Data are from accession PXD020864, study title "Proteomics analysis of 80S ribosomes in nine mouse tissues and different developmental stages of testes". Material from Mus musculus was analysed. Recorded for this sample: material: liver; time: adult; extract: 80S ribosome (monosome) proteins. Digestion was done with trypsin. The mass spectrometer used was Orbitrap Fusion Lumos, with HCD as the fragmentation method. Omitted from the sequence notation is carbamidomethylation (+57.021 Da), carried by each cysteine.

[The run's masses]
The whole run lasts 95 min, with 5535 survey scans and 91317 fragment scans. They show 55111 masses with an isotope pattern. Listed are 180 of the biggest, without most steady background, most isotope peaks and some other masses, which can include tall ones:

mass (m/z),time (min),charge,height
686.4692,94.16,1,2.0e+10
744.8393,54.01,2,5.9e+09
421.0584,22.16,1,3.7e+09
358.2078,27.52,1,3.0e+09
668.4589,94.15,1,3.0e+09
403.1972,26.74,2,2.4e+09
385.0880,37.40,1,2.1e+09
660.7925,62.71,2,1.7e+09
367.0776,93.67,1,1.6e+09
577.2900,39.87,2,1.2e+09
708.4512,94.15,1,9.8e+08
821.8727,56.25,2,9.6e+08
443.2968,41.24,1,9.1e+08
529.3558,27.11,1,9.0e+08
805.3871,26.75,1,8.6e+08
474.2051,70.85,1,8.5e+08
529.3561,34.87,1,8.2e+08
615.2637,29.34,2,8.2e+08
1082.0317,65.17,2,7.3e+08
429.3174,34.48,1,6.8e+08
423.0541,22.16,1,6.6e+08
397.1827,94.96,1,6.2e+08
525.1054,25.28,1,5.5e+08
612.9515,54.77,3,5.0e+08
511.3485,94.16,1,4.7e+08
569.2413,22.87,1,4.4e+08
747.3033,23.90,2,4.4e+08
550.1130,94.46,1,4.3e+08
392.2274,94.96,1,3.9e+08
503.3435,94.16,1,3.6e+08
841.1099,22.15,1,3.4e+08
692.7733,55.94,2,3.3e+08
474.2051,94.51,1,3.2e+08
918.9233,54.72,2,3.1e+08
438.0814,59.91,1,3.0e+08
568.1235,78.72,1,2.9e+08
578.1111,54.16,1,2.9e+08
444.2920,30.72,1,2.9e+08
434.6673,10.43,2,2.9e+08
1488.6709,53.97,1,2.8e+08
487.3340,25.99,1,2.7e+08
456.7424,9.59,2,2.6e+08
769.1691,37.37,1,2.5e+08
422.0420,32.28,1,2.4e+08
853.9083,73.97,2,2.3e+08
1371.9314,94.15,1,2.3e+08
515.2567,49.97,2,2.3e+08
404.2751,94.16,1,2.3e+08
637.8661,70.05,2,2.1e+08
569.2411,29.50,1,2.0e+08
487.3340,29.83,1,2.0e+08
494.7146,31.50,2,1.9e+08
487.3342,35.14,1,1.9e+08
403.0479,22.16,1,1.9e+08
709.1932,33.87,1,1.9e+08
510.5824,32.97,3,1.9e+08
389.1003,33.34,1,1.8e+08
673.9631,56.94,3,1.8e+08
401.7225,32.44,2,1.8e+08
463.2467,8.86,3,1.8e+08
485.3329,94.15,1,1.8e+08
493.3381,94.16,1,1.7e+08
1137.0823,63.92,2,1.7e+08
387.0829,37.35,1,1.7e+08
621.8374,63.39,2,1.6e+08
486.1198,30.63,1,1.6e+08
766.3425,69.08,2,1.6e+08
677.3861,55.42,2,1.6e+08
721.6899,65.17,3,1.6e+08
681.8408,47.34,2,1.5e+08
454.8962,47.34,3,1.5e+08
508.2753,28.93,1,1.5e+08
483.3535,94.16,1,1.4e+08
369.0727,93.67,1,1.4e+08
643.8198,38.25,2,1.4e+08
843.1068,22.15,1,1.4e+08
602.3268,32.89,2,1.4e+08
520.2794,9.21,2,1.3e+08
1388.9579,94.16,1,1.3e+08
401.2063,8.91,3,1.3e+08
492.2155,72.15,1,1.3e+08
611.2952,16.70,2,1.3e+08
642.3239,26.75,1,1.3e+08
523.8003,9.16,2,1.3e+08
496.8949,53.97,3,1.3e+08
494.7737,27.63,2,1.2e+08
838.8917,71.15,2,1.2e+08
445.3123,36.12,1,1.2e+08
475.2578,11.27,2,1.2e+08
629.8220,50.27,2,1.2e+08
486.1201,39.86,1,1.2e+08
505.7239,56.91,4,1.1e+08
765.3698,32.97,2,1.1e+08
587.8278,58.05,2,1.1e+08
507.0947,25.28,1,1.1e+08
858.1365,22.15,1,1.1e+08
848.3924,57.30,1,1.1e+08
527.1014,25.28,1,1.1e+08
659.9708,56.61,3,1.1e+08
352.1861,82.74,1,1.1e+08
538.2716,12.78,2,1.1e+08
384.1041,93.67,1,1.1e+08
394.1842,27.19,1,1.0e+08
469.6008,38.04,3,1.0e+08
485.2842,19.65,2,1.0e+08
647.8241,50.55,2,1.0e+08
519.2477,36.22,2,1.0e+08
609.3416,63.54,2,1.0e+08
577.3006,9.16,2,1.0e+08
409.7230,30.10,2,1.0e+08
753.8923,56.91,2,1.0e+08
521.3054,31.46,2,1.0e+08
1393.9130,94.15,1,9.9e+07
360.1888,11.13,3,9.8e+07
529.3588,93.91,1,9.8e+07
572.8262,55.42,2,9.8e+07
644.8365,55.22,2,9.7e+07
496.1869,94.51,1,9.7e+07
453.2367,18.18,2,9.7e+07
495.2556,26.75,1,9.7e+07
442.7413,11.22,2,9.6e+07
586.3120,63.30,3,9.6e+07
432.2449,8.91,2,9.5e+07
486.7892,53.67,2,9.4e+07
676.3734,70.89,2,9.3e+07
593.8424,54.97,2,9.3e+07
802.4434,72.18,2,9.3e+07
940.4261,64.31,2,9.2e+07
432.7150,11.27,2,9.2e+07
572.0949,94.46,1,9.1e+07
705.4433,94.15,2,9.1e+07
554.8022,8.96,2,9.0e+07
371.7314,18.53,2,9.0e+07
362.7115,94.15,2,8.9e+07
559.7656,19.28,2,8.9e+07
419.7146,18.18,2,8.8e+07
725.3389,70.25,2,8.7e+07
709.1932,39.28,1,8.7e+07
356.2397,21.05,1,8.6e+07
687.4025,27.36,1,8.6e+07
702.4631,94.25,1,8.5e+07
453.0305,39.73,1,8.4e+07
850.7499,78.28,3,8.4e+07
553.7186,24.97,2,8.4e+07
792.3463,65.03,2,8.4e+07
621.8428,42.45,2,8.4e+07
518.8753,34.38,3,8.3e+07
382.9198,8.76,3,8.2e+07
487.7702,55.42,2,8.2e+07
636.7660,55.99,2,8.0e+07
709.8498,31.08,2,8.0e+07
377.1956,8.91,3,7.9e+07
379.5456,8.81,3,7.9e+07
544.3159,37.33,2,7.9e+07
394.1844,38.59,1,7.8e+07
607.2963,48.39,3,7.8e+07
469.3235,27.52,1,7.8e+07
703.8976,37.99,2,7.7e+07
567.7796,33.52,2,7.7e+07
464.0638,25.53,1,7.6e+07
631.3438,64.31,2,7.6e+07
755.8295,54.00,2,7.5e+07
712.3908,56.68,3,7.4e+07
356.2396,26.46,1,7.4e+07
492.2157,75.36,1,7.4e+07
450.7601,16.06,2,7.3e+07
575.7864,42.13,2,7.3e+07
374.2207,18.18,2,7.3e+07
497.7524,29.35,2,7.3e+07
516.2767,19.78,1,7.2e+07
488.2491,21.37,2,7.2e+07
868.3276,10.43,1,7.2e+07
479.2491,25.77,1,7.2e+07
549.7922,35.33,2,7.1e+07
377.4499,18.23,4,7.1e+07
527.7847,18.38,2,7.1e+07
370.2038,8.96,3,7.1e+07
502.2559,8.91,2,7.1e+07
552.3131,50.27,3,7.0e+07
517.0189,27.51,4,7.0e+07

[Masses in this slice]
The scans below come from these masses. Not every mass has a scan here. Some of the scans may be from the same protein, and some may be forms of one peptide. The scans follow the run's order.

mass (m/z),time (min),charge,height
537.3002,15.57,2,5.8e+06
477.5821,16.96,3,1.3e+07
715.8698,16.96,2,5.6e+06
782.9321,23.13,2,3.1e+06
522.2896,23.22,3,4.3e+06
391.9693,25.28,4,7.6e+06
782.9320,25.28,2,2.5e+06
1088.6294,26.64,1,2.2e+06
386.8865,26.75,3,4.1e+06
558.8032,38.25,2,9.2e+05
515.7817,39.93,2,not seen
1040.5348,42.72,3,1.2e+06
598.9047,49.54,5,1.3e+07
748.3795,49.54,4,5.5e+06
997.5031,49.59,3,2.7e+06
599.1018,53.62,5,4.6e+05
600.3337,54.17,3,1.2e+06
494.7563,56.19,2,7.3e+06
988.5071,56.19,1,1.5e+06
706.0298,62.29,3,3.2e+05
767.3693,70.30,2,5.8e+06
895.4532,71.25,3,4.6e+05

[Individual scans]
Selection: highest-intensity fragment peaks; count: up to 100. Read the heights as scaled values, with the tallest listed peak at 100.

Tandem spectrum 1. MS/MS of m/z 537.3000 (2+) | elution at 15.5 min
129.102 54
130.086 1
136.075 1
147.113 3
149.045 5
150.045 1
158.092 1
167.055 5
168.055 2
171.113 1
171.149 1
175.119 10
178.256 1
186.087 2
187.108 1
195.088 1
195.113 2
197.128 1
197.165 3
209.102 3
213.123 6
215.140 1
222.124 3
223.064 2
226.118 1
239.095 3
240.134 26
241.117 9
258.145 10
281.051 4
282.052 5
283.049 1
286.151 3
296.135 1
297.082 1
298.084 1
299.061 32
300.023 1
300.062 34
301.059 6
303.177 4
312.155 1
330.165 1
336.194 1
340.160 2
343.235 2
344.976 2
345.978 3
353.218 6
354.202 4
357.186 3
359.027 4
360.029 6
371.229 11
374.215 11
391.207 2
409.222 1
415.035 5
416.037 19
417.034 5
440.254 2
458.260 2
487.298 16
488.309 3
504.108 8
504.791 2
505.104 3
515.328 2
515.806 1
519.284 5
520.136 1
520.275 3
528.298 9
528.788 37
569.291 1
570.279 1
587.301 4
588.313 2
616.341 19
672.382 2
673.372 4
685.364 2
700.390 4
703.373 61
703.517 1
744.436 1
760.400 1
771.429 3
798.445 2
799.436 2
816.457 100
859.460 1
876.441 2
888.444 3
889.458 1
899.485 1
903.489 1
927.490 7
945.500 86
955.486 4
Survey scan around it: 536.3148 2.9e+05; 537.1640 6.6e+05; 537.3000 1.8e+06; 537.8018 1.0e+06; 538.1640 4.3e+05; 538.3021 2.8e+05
Ions assigned:
158.092 → y1-NH3
175.119 → y1
240.134 → b2-H2O
241.117 → b2-NH3
258.145 → b2
286.151 → y2-NH3
303.177 → y2
312.155 → ELS-H2O internal
330.165 → ELS internal
343.235 → a3
353.218 → b3-H2O
354.202 → b3-NH3
357.186 → y3-NH3
371.229 → b3
374.215 → y3
440.254 → b4-H2O
458.260 → b4
487.298 → y4
528.298 → prec-H2O^2
528.788 → prec-NH3^2
569.291 → b5-H2O
570.279 → b5-NH3
587.301 → b5
616.341 → y5
685.364 → y6-H2O
700.390 → b6
703.373 → y6
771.429 → b7
798.445 → y7-H2O
799.436 → y7-NH3
816.457 → y7
899.485 → b8
927.490 → y8-H2O
945.500 → y8
Match: KELSEIAQR (very high)

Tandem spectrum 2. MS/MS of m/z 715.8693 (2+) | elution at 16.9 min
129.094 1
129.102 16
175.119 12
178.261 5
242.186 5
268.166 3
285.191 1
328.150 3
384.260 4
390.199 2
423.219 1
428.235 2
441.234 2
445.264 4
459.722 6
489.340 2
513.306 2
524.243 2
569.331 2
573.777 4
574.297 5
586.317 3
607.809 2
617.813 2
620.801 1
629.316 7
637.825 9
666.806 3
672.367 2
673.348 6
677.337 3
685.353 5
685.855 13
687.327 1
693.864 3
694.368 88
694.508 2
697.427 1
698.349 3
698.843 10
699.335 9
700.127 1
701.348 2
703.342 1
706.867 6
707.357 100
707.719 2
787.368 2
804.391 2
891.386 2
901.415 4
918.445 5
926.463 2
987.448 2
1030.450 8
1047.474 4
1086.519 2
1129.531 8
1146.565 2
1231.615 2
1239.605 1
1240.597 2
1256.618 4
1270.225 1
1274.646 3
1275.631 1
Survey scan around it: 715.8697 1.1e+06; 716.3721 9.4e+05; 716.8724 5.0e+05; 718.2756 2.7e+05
Ions assigned:
129.102 → a1
175.119 → y1
268.166 → b2-NH3
285.191 → b2
384.260 → b3
428.235 → y3-NH3
445.264 → y3
459.722 → y7^2
513.306 → b4
524.243 → y8^2
573.777 → y9^2
574.297 → y4
629.316 → y10-NH3^2
637.825 → y10^2
703.342 → y5
706.867 → prec-H2O^2
707.357 → prec-NH3^2
787.368 → y6-NH3
804.391 → y6
901.415 → y7-NH3
918.445 → y7
1030.450 → y8-NH3
1047.474 → y8
1129.531 → y9-NH3
1146.565 → y9
1239.605 → b10-NH3
1256.618 → b10
1274.646 → y10
Match: [Carbamyl]-IKVENTEENRR (high)

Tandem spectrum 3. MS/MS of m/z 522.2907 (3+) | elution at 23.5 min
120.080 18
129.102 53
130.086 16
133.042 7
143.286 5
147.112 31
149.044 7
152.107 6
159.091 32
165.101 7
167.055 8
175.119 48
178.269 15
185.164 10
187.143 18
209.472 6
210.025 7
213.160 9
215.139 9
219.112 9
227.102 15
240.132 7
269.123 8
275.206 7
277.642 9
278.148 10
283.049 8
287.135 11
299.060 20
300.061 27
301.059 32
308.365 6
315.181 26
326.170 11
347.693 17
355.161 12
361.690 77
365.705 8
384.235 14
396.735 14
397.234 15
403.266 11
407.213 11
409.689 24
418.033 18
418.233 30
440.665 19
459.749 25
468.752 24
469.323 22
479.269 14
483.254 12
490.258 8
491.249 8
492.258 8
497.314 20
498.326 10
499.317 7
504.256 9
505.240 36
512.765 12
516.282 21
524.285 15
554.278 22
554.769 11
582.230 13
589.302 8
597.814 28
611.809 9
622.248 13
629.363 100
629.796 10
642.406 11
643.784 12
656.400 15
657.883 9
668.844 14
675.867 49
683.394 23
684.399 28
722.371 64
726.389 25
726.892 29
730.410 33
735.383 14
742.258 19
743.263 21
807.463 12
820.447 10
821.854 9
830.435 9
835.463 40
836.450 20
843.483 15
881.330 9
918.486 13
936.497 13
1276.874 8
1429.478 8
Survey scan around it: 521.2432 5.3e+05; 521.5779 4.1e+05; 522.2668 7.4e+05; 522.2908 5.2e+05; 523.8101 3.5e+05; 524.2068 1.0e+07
Ions assigned:
120.080 → F immonium
129.102 → y1-H2O
130.086 → y1-NH3
147.112 → y1
275.206 → y2
277.642 → b4^2
315.181 → y5^2
326.170 → b5^2
355.161 → PEQ internal
361.690 → b6^2
365.705 → y6^2
403.266 → y3
407.213 → b3
418.233 → b7^2
459.749 → b8-H2O^2
468.752 → b8^2
483.254 → PEQK internal
516.282 → prec-H2O^3
554.278 → b4
629.363 → y5
657.883 → y11^2
722.371 → b6
730.410 → y6
807.463 → a7
835.463 → b7
843.483 → y7
918.486 → b8-H2O
936.497 → b8
Match: [Acetyl]-AHRFPALTPEQKK (very high)

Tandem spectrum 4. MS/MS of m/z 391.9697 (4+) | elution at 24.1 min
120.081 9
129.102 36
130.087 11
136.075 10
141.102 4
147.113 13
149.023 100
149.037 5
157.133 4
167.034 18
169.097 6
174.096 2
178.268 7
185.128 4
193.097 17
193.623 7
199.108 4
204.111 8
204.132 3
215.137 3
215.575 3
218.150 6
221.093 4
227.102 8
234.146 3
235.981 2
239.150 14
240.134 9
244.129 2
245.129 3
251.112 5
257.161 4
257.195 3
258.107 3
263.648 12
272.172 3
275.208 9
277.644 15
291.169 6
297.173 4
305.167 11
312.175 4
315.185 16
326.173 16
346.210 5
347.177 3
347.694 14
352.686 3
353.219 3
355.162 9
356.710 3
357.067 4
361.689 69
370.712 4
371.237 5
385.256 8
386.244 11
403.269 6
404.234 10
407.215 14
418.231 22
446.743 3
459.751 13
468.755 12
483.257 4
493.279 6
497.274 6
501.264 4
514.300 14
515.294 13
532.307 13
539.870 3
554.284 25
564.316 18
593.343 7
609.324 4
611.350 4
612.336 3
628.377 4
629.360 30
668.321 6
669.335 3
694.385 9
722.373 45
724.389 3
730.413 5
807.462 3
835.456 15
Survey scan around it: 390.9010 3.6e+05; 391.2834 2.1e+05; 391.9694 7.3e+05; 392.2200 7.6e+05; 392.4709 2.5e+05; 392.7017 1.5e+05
Same neutral mass as scan 3, in a different charge state. The peaks in common include scan 3's b7^2, b8^2, y1, y2, y3, y5, y5^2 and y6.
Ions assigned:
120.081 → F immonium
129.102 → y1-H2O
130.087 → y1-NH3
141.102 → PA-CO internal
147.113 → y1
157.133 → AL-CO internal
169.097 → PA internal
185.128 → AL internal
193.623 → y3-NH3^2
199.108 → TP internal
204.111 → b3^2
215.137 → LT internal
227.102 → PE internal
245.129 → FP internal
251.112 → b2
257.161 → QK internal
257.195 → y2-H2O
258.107 → EQ internal
275.208 → y2
277.644 → b4^2
315.185 → y5^2
326.173 → b5^2
352.686 → b6-H2O^2
355.162 → PEQ internal
361.689 → b6^2
385.256 → y3-H2O
386.244 → y3-NH3
403.269 → y3
407.215 → b3
418.231 → b7^2
459.751 → b8-H2O^2
468.755 → b8^2
483.257 → PEQK internal
514.300 → y4-H2O
532.307 → y4
554.284 → b4
609.324 → PALTPE internal
611.350 → y5-H2O
612.336 → y5-NH3
629.360 → y5
722.373 → b6
730.413 → y6
807.462 → a7
835.456 → b7
Match: [Acetyl]-AHRFPALTPEQKK (very high)

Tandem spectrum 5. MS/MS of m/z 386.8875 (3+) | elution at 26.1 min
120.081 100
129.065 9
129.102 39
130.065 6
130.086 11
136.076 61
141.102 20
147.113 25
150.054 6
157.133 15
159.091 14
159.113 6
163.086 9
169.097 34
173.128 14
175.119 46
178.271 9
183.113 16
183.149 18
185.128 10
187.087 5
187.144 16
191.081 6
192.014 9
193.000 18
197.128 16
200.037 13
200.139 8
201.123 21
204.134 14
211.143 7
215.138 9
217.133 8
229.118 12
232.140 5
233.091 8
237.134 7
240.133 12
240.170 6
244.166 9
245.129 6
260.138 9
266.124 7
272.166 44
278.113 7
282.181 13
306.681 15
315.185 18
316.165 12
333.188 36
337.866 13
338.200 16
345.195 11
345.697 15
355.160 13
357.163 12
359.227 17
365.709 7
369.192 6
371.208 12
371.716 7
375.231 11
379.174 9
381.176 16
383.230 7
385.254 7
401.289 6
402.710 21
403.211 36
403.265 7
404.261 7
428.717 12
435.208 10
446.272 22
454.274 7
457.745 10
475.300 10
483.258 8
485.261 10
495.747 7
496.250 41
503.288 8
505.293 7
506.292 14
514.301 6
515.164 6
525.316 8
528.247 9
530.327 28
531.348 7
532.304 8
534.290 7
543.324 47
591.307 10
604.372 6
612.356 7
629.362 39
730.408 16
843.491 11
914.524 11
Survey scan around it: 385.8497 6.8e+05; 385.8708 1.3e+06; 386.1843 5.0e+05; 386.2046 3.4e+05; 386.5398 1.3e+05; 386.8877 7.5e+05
Compared with scan 4, the neutral mass is about 406.21 Da lighter. Shared peaks include scan 4's y1, y3, y4, y5, y5^2 and y6. Moved by the same mass: that scan's b6 to 316.165 (b3 here).
Ions assigned:
120.081 → F immonium
129.102 → y1-H2O
130.086 → y1-NH3
147.113 → y1
217.133 → a2
245.129 → b2
282.181 → PAL internal
315.185 → y5^2
316.165 → b3
337.866 → y9^3
338.200 → y9^3+i
355.160 → PEQ internal
365.709 → y6^2
383.230 → PALT internal
385.254 → y3-H2O
403.265 → y3
483.258 → PEQK internal
506.292 → y9^2
514.301 → y4-H2O
532.304 → y4
629.362 → y5
730.408 → y6
843.491 → y7
914.524 → y8
Match: FPALTPEQKK (very high)

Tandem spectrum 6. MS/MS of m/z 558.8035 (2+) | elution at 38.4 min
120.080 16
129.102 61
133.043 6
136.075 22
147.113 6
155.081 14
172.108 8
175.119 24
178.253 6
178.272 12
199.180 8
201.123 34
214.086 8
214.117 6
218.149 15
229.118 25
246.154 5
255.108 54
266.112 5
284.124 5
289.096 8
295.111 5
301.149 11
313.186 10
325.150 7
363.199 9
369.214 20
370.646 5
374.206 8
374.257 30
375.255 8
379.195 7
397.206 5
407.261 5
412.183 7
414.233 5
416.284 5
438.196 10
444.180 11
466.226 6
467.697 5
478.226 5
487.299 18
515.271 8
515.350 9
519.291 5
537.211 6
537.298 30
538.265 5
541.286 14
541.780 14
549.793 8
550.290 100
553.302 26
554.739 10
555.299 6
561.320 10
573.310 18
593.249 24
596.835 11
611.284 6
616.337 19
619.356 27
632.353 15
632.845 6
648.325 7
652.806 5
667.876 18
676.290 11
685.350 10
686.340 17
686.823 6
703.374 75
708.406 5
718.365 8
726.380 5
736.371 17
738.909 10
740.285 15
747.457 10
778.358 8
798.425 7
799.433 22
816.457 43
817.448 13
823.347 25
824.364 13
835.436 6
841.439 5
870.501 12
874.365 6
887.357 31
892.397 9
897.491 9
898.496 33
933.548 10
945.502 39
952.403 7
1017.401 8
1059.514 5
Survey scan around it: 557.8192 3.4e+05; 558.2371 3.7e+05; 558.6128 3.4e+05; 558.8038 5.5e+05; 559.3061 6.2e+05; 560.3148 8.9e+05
Compared with scan 1, the neutral mass is about 43.01 Da heavier. Recurring here: that scan's y1, y4, y5, y6, y7 and y8. Moved by the same mass: scan 1's b2 to 301.149, b3 to 414.233.
Ions assigned:
172.108 → b1
175.119 → y1
284.124 → b2-NH3
301.149 → b2
313.186 → IAQ internal
363.199 → b6-H2O^2
397.206 → b3-NH3
414.233 → b3
487.299 → y4
549.793 → prec-H2O^2
550.290 → prec-NH3^2
616.337 → y5
686.340 → y6-NH3
703.374 → y6
799.433 → y7-NH3
816.457 → y7
945.502 → y8
Match: [Carbamyl]-KELSEIAQR (high)

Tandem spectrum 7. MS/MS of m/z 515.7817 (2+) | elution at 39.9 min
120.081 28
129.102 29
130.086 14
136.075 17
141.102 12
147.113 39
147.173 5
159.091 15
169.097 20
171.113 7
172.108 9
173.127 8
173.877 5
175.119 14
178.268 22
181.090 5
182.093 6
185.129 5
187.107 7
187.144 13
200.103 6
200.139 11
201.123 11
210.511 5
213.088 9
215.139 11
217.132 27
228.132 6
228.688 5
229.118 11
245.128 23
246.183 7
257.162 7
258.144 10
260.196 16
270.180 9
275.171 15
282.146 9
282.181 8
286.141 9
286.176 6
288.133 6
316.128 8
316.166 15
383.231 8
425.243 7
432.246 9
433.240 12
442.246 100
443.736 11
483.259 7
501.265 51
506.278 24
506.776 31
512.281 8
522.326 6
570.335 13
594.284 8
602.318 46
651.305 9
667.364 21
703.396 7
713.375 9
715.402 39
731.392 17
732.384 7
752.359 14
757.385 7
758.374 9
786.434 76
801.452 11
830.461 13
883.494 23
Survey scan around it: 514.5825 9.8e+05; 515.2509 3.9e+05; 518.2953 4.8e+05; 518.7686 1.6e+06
Compared with scan 5, the neutral mass is about 128.09 Da lighter. The peaks in common include scan 5's b2, b3 and y1. Moved by the same mass: scan 5's y3 to 275.171 (y2 here), y5 to 501.265 (y4 here), y6 to 602.318 (y5 here), y7 to 715.402 (y6 here), y8 to 786.434 (y7 here).
Ions assigned:
120.081 → F immonium
129.102 → y1-H2O
130.086 → y1-NH3
141.102 → PA-CO internal
147.113 → y1
169.097 → PA internal
185.129 → AL internal
187.144 → LT-CO internal
215.139 → LT internal
217.132 → a2
245.128 → b2
257.162 → y2-H2O
258.144 → y2-NH3
275.171 → y2
282.181 → PAL internal
286.176 → ALT internal
316.166 → b3
383.231 → PALT internal
433.240 → y8-H2O^2
442.246 → y8^2
483.259 → y4-H2O
501.265 → y4
506.776 → prec-H2O^2
512.281 → b5-H2O
602.318 → y5
715.402 → y6
786.434 → y7
883.494 → y8
Match: FPALTPEQK (very high)

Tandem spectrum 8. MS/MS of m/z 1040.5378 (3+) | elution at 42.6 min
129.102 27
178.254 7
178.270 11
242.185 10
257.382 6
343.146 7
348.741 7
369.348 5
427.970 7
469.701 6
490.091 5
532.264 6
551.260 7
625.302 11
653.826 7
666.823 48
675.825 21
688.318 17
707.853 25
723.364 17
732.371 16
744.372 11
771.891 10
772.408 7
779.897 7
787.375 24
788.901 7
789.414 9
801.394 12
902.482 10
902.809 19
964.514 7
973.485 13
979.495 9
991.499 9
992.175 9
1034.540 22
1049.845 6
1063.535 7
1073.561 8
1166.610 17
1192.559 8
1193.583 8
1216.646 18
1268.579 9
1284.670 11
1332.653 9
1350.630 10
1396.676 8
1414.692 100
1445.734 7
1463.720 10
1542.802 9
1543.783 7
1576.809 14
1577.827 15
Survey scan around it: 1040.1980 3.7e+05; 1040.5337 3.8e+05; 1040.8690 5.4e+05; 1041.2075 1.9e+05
Ions assigned:
129.102 → y1-H2O
242.185 → LK internal
532.264 → b9^2
551.260 → b5
625.302 → b11^2
666.823 → b12-H2O^2
675.825 → b12^2
688.318 → b6
707.853 → y13^2
723.364 → b13-H2O^2
732.371 → b13^2
744.372 → y6
771.891 → y14^2
779.897 → b14-H2O^2
787.375 → b7
788.901 → b14^2
801.394 → y7
973.485 → y9
1034.540 → prec-NH3^3
1063.535 → b9
1073.561 → b19^2
1166.610 → y21^2
1192.559 → b10
1284.670 → y23^2
1332.653 → b12-H2O
1350.630 → b12
1396.676 → y13-H2O
1414.692 → y13
1445.734 → b13-H2O
1463.720 → b13
1542.802 → y14
1576.809 → b14
Match: ALNDHHVYLEGTLLKPNMVTAGHACTKK via the M+1 peak (high)

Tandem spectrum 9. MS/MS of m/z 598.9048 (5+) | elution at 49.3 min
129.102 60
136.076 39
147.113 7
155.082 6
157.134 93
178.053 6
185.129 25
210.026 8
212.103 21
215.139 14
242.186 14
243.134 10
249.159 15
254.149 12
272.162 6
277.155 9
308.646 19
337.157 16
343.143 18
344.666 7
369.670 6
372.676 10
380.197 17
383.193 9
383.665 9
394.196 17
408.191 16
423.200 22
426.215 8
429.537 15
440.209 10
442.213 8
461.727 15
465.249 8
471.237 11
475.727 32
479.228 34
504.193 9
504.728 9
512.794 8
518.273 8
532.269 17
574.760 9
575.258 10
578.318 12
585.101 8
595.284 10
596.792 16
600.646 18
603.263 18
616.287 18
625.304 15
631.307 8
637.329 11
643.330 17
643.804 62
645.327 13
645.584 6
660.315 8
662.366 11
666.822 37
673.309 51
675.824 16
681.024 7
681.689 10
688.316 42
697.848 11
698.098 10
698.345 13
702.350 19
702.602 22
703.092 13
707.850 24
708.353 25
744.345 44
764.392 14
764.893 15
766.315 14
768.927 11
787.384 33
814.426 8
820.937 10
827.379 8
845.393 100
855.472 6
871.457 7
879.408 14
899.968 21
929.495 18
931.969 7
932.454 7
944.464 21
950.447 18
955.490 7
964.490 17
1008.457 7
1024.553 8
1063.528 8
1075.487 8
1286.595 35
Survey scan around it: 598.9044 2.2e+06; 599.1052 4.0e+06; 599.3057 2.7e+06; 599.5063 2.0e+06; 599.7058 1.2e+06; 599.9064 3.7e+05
Ions assigned:
129.102 → y1-H2O
136.076 → Y immonium
147.113 → y1
157.134 → a2
185.129 → b2
212.103 → PN internal
215.139 → TL internal
242.186 → LK internal
243.134 → LE internal
249.159 → YL-CO internal
254.149 → GTL-H2O internal
272.162 → GTL internal
277.155 → YL internal
308.646 → y5^2
337.157 → y6^2
343.143 → PNM internal
344.666 → b6^2
372.676 → y7^2
394.196 → b7^2
408.191 → y3
423.200 → y8^2
429.537 → y12^3
442.213 → PNMV internal
471.237 → KPNM internal
475.727 → b8^2
479.228 → y4
504.193 → NDHH internal
532.269 → b9^2
596.792 → b10^2
616.287 → y5
625.304 → b11^2
643.330 → y18^3
643.804 → y12^2
666.822 → b12-H2O^2
673.309 → y6
675.824 → b12^2
681.024 → y19^3
688.316 → b6
707.850 → y13^2
708.353 → y13^2+i
744.345 → y7
764.392 → y14^2
764.893 → y14^2+i
787.384 → b7
820.937 → y15^2
827.379 → y8-H2O
845.393 → y8
871.457 → y16^2
899.968 → y17^2
944.464 → y9
950.447 → b8
955.490 → y18-H2O^2
964.490 → y18^2
1063.528 → b9
1286.595 → y12
Match: ALNDHHVYLEGTLLKPNMVTAGHACTK (very high)

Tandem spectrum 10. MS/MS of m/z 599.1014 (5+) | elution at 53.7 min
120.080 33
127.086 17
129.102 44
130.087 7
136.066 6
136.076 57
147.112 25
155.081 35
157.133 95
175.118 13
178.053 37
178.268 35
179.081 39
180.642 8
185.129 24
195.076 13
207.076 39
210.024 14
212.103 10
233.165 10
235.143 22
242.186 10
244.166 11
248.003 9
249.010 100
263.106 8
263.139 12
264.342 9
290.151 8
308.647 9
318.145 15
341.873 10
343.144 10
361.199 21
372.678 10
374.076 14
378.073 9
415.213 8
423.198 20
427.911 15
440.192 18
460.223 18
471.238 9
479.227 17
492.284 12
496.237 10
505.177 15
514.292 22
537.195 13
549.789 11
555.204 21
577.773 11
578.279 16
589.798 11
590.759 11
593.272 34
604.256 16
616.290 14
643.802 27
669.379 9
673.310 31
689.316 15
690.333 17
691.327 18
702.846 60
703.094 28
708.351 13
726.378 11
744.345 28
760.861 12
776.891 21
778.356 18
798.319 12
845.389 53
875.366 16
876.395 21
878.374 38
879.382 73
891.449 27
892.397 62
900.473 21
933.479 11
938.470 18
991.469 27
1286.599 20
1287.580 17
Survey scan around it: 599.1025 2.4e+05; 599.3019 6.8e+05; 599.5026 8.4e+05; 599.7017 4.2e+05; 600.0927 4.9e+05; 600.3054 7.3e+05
Ions assigned:
129.102 → y1-H2O
130.087 → y1-NH3
136.076 → Y immonium
147.112 → y1
157.133 → a2
185.129 → b2
308.647 → y5^2
343.144 → PNM internal
372.678 → y7^2
423.198 → y8^2
471.238 → KPNM internal
479.227 → y4
505.177 → N[Deamidated]DHH internal
616.290 → y5
643.802 → y12^2
673.310 → y6
744.345 → y7
845.389 → y8
891.449 → y17-NH3^2
1286.599 → y12
Match: ALN[Deamidated]DHHVYLEGTLLKPNMVTAGHACTK (low) or ALNDHHVYLEGTLLKPN[Deamidated]MVTAGHACTK (very low)
These differ only in where the modification sits.

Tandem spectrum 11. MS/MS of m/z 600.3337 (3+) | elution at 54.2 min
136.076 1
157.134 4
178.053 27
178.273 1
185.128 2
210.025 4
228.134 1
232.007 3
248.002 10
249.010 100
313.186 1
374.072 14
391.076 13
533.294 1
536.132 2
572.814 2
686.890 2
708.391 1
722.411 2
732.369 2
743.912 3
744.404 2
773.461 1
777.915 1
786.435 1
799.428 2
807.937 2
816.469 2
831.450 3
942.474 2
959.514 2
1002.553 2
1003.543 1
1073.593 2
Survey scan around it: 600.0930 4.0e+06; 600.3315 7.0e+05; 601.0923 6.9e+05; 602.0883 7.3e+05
Ions assigned:
157.134 → a2
185.128 → b2
313.186 → b3
572.814 → y11^2
708.391 → y14^2
743.912 → y15^2
807.937 → y16^2
816.469 → y8
1002.553 → y9
1073.593 → y10
Match: ALQASALAAWGGKAANK[Carbamyl]K (very low) or ALQASALAAWGGK[Carbamyl]AANKK (very low)
These differ only in where the modification sits.

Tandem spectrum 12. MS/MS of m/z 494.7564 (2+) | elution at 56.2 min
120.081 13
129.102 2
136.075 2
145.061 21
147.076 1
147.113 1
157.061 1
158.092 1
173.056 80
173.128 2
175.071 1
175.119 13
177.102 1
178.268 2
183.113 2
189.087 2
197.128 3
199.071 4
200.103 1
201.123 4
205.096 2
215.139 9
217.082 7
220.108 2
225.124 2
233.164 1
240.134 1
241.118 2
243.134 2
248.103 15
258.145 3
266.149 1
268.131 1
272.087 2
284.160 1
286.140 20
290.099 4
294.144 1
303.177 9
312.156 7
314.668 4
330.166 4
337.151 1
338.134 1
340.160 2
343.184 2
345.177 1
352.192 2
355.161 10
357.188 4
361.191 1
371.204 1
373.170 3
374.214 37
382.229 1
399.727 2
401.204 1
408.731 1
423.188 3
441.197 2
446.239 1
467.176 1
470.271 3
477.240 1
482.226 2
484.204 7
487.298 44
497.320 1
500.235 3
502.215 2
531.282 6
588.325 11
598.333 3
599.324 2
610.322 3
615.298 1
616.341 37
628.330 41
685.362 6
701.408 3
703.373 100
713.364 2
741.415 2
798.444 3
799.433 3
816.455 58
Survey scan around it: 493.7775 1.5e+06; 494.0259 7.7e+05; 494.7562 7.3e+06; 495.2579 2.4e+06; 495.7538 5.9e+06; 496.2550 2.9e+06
Compared with scan 6, this peptide measures about 128.09 Da lighter. The peaks in common include that scan's y1, y4, y5, y6 and y7. Shifted by that mass: that scan's b2 to 173.056 (b1 here), b3 to 286.140 (b2 here).
Ions assigned:
145.061 → a1
158.092 → y1-NH3
173.056 → b1
173.128 → LS-CO internal
175.119 → y1
183.113 → LS-H2O internal
189.087 → SE-CO internal
199.071 → SE-H2O internal
200.103 → AQ internal
201.123 → LS internal
215.139 → EI-CO internal
217.082 → SE internal
225.124 → EI-H2O internal
243.134 → EI internal
258.145 → a2
268.131 → b2-H2O
286.140 → b2
303.177 → y2
312.156 → LSE-H2O internal
330.166 → LSE internal
343.184 → y6-H2O^2
345.177 → a3
352.192 → y6^2
355.161 → b3-H2O
357.188 → y3-NH3
373.170 → b3
374.214 → y3
399.727 → y7-H2O^2
401.204 → SEIA internal
408.731 → y7^2
470.271 → y4-NH3
484.204 → b4-H2O
487.298 → y4
502.215 → b4
598.333 → y5-H2O
615.298 → b5
616.341 → y5
685.362 → y6-H2O
703.373 → y6
798.444 → y7-H2O
799.433 → y7-NH3
816.455 → y7
Match: [Carbamyl]-ELSEIAQR (high)

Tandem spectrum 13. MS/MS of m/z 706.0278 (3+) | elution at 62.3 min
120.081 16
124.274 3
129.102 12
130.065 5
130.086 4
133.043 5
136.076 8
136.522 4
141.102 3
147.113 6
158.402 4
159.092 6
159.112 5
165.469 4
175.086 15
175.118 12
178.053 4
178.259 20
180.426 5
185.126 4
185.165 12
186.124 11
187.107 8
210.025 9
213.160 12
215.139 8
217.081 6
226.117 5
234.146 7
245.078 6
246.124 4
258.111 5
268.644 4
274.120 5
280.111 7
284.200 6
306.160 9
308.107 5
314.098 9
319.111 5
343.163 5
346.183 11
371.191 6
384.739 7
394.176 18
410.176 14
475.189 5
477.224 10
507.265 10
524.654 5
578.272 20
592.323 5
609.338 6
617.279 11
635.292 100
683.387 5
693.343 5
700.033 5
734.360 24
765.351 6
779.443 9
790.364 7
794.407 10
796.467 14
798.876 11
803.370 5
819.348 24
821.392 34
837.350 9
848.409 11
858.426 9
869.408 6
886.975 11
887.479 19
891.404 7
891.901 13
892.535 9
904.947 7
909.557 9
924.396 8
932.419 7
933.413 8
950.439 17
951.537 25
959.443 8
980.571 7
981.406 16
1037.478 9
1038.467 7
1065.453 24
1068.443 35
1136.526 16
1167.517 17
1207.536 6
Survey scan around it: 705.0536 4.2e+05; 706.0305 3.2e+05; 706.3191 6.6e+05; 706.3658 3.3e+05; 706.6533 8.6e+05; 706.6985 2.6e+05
Ions assigned:
175.118 → y1
185.165 → a2
213.160 → b2
258.111 → AAD internal
284.200 → b3
346.183 → y3
371.191 → LAAD internal
477.224 → y4
578.272 → y5
609.338 → b6-NH3
617.279 → y6-H2O
635.292 → y6
683.387 → b7
700.033 → prec-H2O^3
734.360 → y7
779.443 → b8-NH3
796.467 → b8
821.392 → y8
892.535 → b9-NH3
909.557 → b9
932.419 → y9-H2O
933.413 → y9-NH3
950.439 → y9
1065.453 → y10
1207.536 → y12
Match: IVANGK[Carbamyl]GILAADESVGTMGNR (high)

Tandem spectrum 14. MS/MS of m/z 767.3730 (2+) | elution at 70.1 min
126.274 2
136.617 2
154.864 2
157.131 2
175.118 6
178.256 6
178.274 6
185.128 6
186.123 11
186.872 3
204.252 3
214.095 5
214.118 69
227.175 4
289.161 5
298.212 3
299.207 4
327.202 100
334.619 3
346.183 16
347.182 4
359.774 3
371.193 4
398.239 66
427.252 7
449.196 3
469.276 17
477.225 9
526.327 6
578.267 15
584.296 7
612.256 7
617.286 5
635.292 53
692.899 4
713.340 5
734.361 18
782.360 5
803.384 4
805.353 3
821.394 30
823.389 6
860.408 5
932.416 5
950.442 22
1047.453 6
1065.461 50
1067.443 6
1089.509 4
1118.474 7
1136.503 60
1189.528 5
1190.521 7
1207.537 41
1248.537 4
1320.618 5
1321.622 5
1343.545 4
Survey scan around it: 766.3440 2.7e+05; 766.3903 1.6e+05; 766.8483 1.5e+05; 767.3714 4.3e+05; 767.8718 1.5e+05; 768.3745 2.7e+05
Against scan 13, the neutral mass is about 582.33 Da lighter. Shared peaks include that scan's y4, y5, y6, y7, y8, y9, y10 and y12.
Ions assigned:
157.131 → LA-CO internal
175.118 → y1
185.128 → LA internal
186.123 → a2
214.118 → b2
227.175 → IL internal
289.161 → y2
298.212 → ILA internal
299.207 → a3
327.202 → b3
346.183 → y3
371.193 → LAAD internal
398.239 → b4
469.276 → b5
477.225 → y4
578.267 → y5
584.296 → b6
617.286 → y6-H2O
635.292 → y6
713.340 → b7
734.361 → y7
782.360 → b8-H2O
803.384 → y8-H2O
821.394 → y8
932.416 → y9-H2O
950.442 → y9
1047.453 → y10-H2O
1065.461 → y10
1136.503 → y11
1189.528 → y12-H2O
1190.521 → y12-NH3
1207.537 → y12
1320.618 → y13
1321.622 → y13+i
Match: [Carbamyl]-GILAADESVGTMGNR (high)

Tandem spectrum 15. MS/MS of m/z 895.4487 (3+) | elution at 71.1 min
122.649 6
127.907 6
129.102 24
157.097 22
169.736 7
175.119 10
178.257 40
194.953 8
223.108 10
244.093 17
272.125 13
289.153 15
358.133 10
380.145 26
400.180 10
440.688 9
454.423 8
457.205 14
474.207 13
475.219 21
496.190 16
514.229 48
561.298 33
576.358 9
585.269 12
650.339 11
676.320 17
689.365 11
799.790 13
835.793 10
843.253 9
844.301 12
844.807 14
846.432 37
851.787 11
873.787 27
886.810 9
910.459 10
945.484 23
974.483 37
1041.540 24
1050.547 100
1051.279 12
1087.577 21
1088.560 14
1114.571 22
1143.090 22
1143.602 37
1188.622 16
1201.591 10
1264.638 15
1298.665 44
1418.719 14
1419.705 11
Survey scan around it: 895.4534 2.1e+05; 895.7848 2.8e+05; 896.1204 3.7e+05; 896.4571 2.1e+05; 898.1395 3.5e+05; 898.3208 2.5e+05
Ions assigned:
129.102 → a1
157.097 → b1
175.119 → y1
244.093 → DQ internal
272.125 → b2
358.133 → DQGG internal
400.180 → b3
457.205 → b4
514.229 → b5
561.298 → y5
585.269 → b6
676.320 → y6
846.432 → y8
945.484 → y18^2
974.483 → y9
1041.540 → y20-H2O^2
1050.547 → y20^2
1087.577 → y10
1114.571 → y22^2
1143.090 → y23^2
1188.622 → y11
1264.638 → y25^2
1418.719 → y13
Match: [Carbamyl]-LDQGGAPLAGTNKETTIQGLDGLSER (high)

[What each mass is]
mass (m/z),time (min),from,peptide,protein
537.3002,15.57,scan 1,KELSEIAQR,Aldob
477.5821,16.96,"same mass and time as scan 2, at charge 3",[Carbamyl]-IKVENTEENRR,Aldob
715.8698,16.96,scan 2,[Carbamyl]-IKVENTEENRR,Aldob
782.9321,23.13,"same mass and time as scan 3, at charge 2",[Acetyl]-AHRFPALTPEQKK,Aldob
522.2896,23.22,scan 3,[Acetyl]-AHRFPALTPEQKK,Aldob
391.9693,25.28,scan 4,[Acetyl]-AHRFPALTPEQKK,Aldob
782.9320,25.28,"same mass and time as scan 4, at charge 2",[Acetyl]-AHRFPALTPEQKK,Aldob
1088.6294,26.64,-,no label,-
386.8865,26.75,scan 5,FPALTPEQKK,Aldob
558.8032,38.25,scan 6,[Carbamyl]-KELSEIAQR,Aldob
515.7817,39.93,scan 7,FPALTPEQK,Aldob
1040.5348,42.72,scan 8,ALNDHHVYLEGTLLKPNMVTAGHACTKK via the M+1 peak,Aldob
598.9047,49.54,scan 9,ALNDHHVYLEGTLLKPNMVTAGHACTK,Aldob
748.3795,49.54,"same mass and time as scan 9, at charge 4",ALNDHHVYLEGTLLKPNMVTAGHACTK,Aldob
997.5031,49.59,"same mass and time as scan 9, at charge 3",ALNDHHVYLEGTLLKPNMVTAGHACTK,Aldob
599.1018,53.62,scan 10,ALN[Deamidated]DHHVYLEGTLLKPNMVTAGHACTK (only a guess),"Aldob, if the peptide is right"
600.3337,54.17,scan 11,ALQASALAAWGGKAANK[Carbamyl]K (only a guess),"Aldob, if the peptide is right"
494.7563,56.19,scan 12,[Carbamyl]-ELSEIAQR,Aldob
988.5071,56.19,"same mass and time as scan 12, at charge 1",[Carbamyl]-ELSEIAQR,Aldob
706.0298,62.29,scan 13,IVANGK[Carbamyl]GILAADESVGTMGNR,Aldob
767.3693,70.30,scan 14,[Carbamyl]-GILAADESVGTMGNR,Aldob
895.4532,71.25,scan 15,[Carbamyl]-LDQGGAPLAGTNKETTIQGLDGLSER,Aldob

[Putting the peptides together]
- Scans 1, 2, 3, 4, 5, 6, 7, 8, 9, 12, 13, 14 and 15: 11 peptides of Fructose-bisphosphate aldolase B (Aldob, Q91Y97). These scans cover residues 2-43, 47-57, 109-134 and 216-243 of its 364 residues. Scans 10 and 11 may belong here too.